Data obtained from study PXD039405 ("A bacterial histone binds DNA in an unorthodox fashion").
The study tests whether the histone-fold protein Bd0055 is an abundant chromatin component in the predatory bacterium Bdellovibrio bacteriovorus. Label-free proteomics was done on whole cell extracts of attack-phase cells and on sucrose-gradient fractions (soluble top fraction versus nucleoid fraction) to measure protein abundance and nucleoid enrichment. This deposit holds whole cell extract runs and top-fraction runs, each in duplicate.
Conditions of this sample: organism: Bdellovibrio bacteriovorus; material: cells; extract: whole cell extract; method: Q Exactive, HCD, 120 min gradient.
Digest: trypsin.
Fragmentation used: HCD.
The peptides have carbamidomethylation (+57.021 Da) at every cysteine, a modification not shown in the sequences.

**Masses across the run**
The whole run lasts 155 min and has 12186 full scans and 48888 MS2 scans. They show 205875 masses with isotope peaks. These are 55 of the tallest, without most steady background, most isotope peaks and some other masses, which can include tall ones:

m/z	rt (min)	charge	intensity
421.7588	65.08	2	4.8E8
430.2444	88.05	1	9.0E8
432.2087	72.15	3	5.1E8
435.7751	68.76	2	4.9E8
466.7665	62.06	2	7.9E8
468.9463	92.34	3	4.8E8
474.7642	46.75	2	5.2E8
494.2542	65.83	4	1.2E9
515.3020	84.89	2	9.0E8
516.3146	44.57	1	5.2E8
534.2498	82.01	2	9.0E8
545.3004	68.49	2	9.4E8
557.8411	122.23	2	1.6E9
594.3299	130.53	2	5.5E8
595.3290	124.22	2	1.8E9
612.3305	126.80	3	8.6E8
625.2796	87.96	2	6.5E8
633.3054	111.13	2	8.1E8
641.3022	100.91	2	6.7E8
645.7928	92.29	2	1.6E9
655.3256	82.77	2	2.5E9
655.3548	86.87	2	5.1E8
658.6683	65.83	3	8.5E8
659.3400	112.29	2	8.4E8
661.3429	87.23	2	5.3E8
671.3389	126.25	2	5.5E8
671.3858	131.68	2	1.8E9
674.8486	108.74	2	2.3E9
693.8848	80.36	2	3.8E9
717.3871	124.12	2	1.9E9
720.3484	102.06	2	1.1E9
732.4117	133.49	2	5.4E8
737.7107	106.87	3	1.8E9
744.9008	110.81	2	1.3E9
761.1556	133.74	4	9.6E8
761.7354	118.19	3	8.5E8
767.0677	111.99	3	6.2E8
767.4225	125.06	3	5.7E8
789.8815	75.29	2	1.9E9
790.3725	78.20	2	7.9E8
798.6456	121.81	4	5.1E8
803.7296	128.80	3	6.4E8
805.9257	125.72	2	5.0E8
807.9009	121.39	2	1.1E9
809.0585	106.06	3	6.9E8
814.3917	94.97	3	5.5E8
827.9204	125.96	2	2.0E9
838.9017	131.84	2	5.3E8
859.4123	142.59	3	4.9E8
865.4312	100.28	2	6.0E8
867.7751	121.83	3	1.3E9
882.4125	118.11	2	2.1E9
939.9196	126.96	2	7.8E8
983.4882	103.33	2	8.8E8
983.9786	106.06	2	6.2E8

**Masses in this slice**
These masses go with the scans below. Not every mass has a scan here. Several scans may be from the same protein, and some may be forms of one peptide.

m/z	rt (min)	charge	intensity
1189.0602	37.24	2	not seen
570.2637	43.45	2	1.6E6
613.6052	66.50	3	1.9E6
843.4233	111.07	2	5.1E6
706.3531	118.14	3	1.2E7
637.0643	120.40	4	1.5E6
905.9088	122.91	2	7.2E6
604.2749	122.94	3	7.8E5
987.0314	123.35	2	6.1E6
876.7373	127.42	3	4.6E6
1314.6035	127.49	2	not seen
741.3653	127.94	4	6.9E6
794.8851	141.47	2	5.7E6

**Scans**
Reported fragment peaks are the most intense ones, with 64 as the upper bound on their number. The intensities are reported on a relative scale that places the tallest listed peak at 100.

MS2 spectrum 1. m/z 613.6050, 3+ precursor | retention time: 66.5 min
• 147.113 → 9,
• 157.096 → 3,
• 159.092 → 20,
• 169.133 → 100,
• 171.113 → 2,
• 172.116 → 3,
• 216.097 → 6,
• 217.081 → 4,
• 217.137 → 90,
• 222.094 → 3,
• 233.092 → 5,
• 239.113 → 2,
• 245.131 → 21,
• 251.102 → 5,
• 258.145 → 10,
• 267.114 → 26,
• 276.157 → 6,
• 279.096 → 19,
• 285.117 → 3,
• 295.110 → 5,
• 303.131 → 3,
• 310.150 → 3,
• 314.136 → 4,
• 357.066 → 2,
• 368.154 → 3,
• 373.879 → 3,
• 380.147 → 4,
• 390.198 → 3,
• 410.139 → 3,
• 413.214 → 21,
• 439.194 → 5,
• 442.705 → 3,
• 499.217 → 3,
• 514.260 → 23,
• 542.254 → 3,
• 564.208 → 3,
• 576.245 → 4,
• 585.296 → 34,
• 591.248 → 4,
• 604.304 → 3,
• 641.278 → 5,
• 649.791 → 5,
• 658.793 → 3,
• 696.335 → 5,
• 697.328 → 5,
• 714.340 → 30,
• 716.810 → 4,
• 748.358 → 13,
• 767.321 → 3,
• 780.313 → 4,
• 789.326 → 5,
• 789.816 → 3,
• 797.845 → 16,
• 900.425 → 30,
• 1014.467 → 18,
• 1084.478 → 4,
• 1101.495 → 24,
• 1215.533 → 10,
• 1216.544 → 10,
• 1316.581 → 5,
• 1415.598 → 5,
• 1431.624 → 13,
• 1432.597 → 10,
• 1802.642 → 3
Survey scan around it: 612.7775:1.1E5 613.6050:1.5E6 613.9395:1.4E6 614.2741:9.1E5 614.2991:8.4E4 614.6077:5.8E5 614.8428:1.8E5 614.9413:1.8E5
Hits:
1. IMYDTNSNWEATHEK 99%
From: Uncharacterized protein (Bd3252, Q6MIB3)
Identified fragments: y1 = 147.11, imm. W = 159.09, internal TN = 216.10, internal DT = 217.08, a2 = 217.14, internal TH = 239.11, b2 = 245.13, internal YD-CO = 251.10, y2-H2O = 258.15, internal MY-CO = 267.11, y2 = 276.16, internal YD = 279.10, internal TNS-H2O = 285.12, internal MY = 295.11, internal TNS = 303.13, internal ATH = 310.15, internal THE = 368.15, internal YDT = 380.15, internal MYD = 410.14, y3 = 413.21, internal EATH = 439.19, y8-NH3 2+ = 499.22, y4 = 514.26, y9-H2O 2+ = 542.25, y5 = 585.30, y11-H2O 2+ = 649.79, y11 2+ = 658.79, y6-H2O = 696.34, y6 = 714.34, y13-NH3 2+ = 789.33, y13 2+ = 797.85, y7 = 900.43, y8 = 1014.47, y9-NH3 = 1084.48, y9 = 1101.50, y10 = 1215.53, y10 M+1 = 1216.54, y11 = 1316.58, y12 = 1431.62

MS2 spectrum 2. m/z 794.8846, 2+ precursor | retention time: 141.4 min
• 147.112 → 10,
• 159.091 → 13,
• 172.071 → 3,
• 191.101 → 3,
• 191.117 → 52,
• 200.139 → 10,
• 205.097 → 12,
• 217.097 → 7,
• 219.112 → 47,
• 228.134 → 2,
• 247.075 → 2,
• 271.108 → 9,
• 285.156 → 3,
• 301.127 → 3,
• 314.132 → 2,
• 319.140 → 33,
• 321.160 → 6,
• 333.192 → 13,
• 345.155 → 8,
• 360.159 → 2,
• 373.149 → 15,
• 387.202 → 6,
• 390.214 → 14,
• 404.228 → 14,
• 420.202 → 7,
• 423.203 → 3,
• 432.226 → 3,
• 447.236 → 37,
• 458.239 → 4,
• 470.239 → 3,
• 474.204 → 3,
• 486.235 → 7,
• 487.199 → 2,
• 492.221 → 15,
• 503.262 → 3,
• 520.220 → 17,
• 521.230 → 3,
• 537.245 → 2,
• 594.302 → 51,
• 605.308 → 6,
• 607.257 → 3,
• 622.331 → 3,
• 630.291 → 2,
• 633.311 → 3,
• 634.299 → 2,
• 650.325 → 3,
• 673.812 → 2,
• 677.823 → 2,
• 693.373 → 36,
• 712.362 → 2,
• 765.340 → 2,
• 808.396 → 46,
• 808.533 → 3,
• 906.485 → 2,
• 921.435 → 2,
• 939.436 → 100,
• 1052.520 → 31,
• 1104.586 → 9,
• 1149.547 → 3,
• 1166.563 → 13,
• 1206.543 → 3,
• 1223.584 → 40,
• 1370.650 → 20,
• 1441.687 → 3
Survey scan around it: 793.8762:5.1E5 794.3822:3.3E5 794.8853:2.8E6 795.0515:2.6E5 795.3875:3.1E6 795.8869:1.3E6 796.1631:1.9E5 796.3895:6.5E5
Hits:
1. FAFGNIMDVFGGWK 99%
From: Uncharacterized protein (Bd3252, Q6MIB3)
Identified fragments: y1 = 147.11, imm. W = 159.09, internal GN = 172.07, a2 = 191.12, internal NI-CO = 200.14, internal FG = 205.10, b2 = 219.11, internal NI = 228.13, internal MD = 247.08, internal GNI = 285.16, internal GGW = 301.13, internal FGN = 319.14, y2 = 333.19, internal IMD = 360.16, y3 = 390.21, b4 = 423.20, internal FGNI = 432.23, y4 = 447.24, internal NIMD = 474.20, b5-NH3 = 520.22, b5 = 537.25, y5 = 594.30, a6 = 622.33, b6 = 650.33, y6 = 693.37, y7 = 808.40, y8-H2O = 921.44, y8 = 939.44, y9 = 1052.52, y10-NH3 = 1149.55, y10 = 1166.56, y11 = 1223.58, y12 = 1370.65, y13 = 1441.69

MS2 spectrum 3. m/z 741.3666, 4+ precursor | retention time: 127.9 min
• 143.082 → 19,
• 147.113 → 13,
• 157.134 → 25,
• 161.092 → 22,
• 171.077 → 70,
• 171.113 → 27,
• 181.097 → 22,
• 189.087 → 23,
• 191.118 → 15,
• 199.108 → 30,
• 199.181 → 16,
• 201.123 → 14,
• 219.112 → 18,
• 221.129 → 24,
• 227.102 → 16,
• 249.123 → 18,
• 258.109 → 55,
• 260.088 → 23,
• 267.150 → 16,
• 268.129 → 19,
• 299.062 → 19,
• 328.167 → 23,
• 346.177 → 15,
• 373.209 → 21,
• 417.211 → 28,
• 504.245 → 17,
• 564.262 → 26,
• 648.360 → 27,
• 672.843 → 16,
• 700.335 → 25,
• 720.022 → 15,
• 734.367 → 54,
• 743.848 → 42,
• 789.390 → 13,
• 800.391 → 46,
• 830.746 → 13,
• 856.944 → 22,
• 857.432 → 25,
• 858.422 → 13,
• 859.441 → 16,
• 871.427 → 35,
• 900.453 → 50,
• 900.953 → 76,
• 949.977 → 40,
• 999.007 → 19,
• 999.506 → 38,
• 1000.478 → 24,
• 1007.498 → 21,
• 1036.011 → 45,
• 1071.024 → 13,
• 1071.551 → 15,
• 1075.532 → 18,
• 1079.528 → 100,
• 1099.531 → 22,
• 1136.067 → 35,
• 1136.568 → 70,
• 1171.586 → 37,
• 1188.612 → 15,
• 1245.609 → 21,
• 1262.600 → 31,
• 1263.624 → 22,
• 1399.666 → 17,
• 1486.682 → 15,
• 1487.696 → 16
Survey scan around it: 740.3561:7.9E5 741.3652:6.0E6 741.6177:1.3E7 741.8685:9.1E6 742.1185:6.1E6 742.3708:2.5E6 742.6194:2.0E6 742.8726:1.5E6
Hits:
1. STSPTFALSGDVSLLSHYVEHGLSQSDK 99%
From: Uncharacterized protein (Bd3252, Q6MIB3)
Identified fragments: y1 = 147.11, a2 = 161.09, b2-H2O = 171.08, internal GL = 171.11, internal PT-H2O = 181.10, b2 = 189.09, internal FA-CO = 191.12, internal PT = 199.11, internal LS = 201.12, internal FA = 219.11, internal TF-CO = 221.13, internal TF = 249.12, b3-H2O = 258.11, internal SGD = 260.09, internal PTF-H2O = 328.17, internal PTF = 346.18, internal PTFA = 417.21, y5 = 564.26, y12 2+ = 700.34, y20 3+ = 720.02, y7 = 734.37, y13 2+ = 743.85, y14 2+ = 800.39, y15 2+ = 856.94, y8 = 871.43, y16 2+ = 900.45, y16 2+ M+1 = 900.95, y17 2+ = 949.98, y9 = 1000.48, y18 2+ = 1007.50, y19 2+ = 1036.01, y20-NH3 2+ = 1071.02, y20 2+ = 1079.53, y10 = 1099.53, y21 2+ = 1136.07, y21 2+ M+1 = 1136.57, y22 2+ = 1171.59, y11 = 1262.60, y12 = 1399.67, y13 = 1486.68, y13 M+1 = 1487.70

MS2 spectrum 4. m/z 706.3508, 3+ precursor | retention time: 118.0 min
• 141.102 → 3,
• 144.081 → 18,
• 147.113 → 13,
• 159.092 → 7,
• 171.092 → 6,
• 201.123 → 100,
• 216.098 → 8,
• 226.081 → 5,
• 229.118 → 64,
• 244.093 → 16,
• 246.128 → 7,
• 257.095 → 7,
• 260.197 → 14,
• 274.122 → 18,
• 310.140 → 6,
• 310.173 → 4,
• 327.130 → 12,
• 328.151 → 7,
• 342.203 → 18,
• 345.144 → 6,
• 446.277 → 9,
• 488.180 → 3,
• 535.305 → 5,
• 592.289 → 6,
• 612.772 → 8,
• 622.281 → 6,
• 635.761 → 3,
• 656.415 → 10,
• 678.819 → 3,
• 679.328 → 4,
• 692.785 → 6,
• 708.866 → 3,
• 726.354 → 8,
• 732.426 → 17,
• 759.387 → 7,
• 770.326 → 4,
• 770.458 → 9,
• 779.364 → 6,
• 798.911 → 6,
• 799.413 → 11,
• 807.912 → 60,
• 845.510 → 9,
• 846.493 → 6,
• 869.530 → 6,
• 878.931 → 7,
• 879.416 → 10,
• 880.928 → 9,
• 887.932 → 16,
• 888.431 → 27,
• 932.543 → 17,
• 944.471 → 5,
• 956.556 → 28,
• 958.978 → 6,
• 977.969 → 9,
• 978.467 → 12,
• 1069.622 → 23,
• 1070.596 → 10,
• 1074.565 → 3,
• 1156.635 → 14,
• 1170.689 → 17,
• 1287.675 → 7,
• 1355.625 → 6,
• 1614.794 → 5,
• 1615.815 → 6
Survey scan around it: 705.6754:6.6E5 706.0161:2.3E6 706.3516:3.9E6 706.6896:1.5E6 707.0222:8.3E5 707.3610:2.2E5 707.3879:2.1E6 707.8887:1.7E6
Hits: unknown

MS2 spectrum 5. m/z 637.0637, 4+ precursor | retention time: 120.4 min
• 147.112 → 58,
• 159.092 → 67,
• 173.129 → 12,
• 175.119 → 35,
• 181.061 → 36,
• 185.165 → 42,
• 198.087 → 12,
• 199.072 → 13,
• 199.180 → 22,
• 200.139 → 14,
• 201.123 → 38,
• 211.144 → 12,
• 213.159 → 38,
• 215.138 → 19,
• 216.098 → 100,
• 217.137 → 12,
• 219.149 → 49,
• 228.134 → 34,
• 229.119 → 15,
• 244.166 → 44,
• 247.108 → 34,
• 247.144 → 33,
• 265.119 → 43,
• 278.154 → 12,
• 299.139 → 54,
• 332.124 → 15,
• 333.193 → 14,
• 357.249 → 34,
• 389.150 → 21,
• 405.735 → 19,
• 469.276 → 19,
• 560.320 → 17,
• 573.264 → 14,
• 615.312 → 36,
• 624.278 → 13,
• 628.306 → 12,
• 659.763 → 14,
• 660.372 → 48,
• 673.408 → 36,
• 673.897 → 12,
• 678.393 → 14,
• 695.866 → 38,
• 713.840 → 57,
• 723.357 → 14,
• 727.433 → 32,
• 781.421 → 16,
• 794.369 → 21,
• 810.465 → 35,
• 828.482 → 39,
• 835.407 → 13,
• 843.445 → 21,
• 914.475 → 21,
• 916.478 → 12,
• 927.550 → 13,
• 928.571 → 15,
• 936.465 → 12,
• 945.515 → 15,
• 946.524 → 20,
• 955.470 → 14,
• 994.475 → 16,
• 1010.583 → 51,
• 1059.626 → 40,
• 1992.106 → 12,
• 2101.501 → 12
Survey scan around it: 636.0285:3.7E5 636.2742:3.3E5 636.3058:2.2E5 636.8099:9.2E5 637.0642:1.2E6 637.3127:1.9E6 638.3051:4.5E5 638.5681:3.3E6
Hits:
1. SQYYNGGDHNGDLLSLHLNLWK as its M+1 isotope 85%
2. other 15%
From: Uncharacterized protein (Bd3252, Q6MIB3)
Identified fragments: y1 = 147.11, imm. W = 159.09, b2-H2O = 198.09, b2-NH3 = 199.07, b2 = 216.10, y2 = 333.19, y6 2+ = 405.74, y4 = 560.32, y5 = 673.41, y6 = 810.47, y16 2+ = 916.48, y17-NH3 2+ = 936.47, y8 = 1010.58

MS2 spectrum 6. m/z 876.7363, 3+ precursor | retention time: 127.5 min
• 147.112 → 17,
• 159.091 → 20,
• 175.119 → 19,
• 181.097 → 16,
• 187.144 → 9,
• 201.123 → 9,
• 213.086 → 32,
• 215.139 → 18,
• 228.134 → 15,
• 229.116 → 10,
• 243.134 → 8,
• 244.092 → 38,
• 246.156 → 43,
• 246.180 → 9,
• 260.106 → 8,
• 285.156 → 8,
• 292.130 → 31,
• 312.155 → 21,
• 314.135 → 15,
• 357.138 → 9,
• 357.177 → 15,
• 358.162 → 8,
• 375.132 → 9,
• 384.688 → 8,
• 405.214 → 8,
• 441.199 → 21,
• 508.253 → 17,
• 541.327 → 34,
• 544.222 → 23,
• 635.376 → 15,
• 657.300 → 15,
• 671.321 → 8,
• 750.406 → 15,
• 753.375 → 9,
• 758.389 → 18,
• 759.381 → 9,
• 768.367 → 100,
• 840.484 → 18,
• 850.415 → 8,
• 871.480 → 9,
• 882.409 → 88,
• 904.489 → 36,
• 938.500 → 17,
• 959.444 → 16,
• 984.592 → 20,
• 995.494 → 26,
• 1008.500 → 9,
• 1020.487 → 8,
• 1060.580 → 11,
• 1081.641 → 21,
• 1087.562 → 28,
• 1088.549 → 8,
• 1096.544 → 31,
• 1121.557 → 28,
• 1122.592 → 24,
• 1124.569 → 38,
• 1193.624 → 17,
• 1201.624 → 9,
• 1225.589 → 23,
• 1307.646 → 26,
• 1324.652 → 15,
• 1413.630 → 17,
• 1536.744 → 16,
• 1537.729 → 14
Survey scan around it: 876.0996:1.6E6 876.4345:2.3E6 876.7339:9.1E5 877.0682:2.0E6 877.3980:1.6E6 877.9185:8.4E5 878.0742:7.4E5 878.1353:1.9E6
Hits:
1. WNNEIGYNTPDVETINPYFDAR 99%
From: Uncharacterized protein (Bd3252, Q6MIB3)
Identified fragments: imm. W = 159.09, y1 = 175.12, y3 2+ = 181.10, y2 = 246.16, internal PDV = 312.16, internal TPD = 314.14, internal NEI = 357.18, y6 2+ = 384.69, internal PDVE = 441.20, y4 = 508.25, b4 = 544.22, b5 = 657.30, y5 = 671.32, y6 = 768.37, y7 = 882.41, y8 = 995.49, y9 = 1096.54, y10 = 1225.59, y11-NH3 = 1307.65, y11 = 1324.65, y13 = 1536.74

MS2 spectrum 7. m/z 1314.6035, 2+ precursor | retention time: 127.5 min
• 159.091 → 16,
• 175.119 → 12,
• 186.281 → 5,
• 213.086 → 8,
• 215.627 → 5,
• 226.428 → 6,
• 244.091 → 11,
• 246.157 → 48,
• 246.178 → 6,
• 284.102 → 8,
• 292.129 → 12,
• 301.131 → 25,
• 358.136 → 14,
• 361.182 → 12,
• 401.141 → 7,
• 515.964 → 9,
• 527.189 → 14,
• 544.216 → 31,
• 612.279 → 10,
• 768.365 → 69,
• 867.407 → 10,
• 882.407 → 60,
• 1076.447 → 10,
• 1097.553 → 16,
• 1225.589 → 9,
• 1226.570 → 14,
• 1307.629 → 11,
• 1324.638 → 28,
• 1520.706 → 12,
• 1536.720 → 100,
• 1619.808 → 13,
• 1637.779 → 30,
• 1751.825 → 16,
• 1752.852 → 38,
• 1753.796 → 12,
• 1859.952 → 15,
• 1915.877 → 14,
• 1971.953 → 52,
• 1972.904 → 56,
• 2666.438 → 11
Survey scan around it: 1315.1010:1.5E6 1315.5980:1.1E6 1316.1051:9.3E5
The same neutral mass as scan 6, in a different charge state and at about the same time. Recurring here: that scan's b4, y1, y2, y6, y7, y10, y11 and y13.
Hits:
1. WNNEIGYNTPDVETINPYFDAR 99%
From: Uncharacterized protein (Bd3252, Q6MIB3)
Identified fragments: imm. W = 159.09, y1 = 175.12, internal PD = 213.09, internal NE = 244.09, y2 = 246.16, b2-NH3 = 284.10, b2 = 301.13, internal NNE = 358.14, y3 = 361.18, b4-NH3 = 527.19, b4 = 544.22, y6 = 768.37, y15-H2O 2+ = 867.41, y7 = 882.41, y10 = 1225.59, y11-NH3 = 1307.63, y11 = 1324.64, y13 = 1536.72, y14 = 1637.78, y15 = 1751.83

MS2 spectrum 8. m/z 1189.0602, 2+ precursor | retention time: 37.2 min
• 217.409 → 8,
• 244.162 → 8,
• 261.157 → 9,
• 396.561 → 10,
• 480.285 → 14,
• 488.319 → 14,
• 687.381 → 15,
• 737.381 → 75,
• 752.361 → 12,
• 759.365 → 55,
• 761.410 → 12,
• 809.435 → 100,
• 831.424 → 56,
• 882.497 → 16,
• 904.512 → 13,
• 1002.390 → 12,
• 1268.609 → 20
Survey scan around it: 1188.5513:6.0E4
Hits: unassigned

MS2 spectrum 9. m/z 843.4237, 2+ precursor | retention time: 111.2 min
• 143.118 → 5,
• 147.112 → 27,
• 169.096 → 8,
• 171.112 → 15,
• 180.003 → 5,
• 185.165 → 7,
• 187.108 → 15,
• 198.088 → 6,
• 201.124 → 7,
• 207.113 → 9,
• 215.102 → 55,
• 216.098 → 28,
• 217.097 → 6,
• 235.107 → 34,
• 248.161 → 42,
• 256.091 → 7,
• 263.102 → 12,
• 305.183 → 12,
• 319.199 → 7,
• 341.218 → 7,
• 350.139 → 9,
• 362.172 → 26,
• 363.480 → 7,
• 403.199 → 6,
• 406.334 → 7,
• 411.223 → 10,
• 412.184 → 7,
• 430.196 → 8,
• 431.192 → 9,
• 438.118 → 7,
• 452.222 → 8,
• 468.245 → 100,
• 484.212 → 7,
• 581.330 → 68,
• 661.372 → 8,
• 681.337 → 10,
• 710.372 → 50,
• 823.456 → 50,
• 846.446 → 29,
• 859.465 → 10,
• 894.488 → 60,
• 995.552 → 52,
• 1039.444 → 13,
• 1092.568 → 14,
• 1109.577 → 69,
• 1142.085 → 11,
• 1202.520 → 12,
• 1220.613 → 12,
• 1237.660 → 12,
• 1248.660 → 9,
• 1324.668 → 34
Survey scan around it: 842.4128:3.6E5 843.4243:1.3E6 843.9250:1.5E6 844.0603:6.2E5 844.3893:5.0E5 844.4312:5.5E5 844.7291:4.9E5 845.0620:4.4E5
Hits:
1. VDFSQNTALEIGYTK 99%
From: Uncharacterized protein (Bd3252, Q6MIB3)
Identified fragments: internal IG-CO = 143.12, y1 = 147.11, internal IG = 171.11, a2 = 187.11, internal SQ-H2O = 198.09, internal FS-CO = 207.11, b2 = 215.10, internal SQ = 216.10, internal FS-H2O = 217.10, internal FS = 235.11, y2 = 248.16, internal DF = 263.10, b3 = 362.17, y3 = 411.22, b4-H2O = 431.19, y4 = 468.25, y5 = 581.33, y6 = 710.37, y7 = 823.46, y8 = 894.49, y9 = 995.55, y10-NH3 = 1092.57, y10 = 1109.58, y11-NH3 = 1220.61, y12 = 1324.67

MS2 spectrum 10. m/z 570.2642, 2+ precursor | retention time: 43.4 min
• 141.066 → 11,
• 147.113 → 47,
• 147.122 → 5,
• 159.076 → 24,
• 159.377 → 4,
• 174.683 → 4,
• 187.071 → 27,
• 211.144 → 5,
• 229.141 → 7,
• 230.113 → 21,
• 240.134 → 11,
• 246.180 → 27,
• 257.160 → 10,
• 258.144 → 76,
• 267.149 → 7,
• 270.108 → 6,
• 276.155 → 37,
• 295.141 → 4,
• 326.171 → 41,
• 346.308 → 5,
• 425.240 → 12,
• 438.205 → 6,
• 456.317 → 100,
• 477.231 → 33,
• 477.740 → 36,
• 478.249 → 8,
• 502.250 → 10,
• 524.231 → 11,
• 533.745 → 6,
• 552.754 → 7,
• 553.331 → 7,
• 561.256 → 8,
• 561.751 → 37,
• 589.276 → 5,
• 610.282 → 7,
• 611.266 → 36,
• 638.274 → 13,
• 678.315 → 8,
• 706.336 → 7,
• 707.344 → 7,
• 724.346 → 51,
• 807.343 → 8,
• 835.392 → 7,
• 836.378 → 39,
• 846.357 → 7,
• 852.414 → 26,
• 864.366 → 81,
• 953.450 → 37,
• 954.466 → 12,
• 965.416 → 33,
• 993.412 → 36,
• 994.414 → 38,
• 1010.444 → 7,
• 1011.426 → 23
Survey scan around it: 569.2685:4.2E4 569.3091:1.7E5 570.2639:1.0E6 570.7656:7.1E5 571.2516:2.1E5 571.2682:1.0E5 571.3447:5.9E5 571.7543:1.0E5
Hits:
1. M[+15.9949]REYPNGEK 35%
2. other 65%
From: Uncharacterized protein YnfN (ynfN, P76157, Escherichia coli), if the peptide is right
Identified fragments: y1 = 147.11, y2-H2O = 258.14, y2 = 276.16, prec-H2O 2+ = 561.26, prec-NH3 2+ = 561.75, b6 = 807.34, y7 = 836.38, b7-H2O = 846.36, b7 = 864.37, a8 = 965.42, b8 = 993.41, b8 M+1 = 994.41

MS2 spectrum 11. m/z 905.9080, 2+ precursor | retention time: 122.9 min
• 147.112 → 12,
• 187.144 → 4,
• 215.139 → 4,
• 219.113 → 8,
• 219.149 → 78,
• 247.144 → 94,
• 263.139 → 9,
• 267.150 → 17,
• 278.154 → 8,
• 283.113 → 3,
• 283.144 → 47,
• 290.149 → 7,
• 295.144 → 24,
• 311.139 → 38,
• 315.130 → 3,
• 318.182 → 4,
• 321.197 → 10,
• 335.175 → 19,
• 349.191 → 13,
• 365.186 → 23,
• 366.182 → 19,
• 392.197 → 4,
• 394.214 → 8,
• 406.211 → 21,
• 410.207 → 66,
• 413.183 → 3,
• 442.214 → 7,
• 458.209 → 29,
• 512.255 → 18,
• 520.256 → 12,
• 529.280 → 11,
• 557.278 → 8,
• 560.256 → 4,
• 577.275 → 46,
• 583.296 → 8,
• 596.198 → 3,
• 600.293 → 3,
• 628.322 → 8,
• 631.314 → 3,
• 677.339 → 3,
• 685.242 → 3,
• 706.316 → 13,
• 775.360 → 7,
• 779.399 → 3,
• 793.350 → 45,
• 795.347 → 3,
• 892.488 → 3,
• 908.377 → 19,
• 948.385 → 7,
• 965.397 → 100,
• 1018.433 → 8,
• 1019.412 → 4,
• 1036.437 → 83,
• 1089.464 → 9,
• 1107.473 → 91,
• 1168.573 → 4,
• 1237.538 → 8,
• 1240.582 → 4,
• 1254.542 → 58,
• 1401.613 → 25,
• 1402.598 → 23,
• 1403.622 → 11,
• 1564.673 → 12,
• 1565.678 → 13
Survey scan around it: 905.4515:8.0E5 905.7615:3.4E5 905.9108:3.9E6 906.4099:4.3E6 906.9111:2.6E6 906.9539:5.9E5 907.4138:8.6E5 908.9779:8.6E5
Hits:
1. FVYFFAAGDSEGNAGMK 99%
From: Pyruvate, phosphate dikinase (ppdK, Q6MNT6)
Identified fragments: y1 = 147.11, internal FA = 219.11, a2 = 219.15, b2 = 247.14, internal VY = 263.14, internal FF-CO = 267.15, y2 = 278.15, internal YF-CO = 283.14, internal FAA = 290.15, internal FF = 295.14, internal YF = 311.14, internal AAGD = 315.13, y3 = 335.18, internal FFA = 366.18, b3-H2O = 392.20, y4 = 406.21, b3 = 410.21, internal YFF = 458.21, y5 = 520.26, a4 = 529.28, b4 = 557.28, y6 = 577.28, y7 = 706.32, y8 = 793.35, y9 = 908.38, y10 = 965.40, y11-H2O = 1018.43, y11-NH3 = 1019.41, y11 = 1036.44, y12-H2O = 1089.46, y12 = 1107.47, y13 = 1254.54, y14 = 1401.61, y15 = 1564.67, y15 M+1 = 1565.68

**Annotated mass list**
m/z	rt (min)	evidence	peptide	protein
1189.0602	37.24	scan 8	no label	-
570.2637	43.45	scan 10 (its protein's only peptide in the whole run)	M[+15.9949]REYPNGEK (only a guess)	ynfN, if the peptide is right (rests on one peptide)
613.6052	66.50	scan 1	IMYDTNSNWEATHEK	Uncharacterized protein (Q6MIB3)
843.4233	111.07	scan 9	VDFSQNTALEIGYTK	Uncharacterized protein (Q6MIB3)
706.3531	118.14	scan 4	no label	-
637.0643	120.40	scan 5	SQYYNGGDHNGDLLSLHLNLWK as its M+1 isotope	Uncharacterized protein (Q6MIB3)
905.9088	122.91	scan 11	FVYFFAAGDSEGNAGMK	ppdK
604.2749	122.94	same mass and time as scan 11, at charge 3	FVYFFAAGDSEGNAGMK	ppdK
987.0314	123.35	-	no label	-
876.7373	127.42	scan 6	WNNEIGYNTPDVETINPYFDAR	Uncharacterized protein (Q6MIB3)
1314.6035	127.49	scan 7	WNNEIGYNTPDVETINPYFDAR	Uncharacterized protein (Q6MIB3)
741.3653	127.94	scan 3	STSPTFALSGDVSLLSHYVEHGLSQSDK	Uncharacterized protein (Q6MIB3)
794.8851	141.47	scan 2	FAFGNIMDVFGGWK	Uncharacterized protein (Q6MIB3)

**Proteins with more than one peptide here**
- Scans 1, 2, 3, 5, 6, 7 and 9: 6 peptides of Uncharacterized protein (Bd3252, Q6MIB3). These scans cover residues 23-50, 94-130, 133-147 and 151-186 of its 227 residues.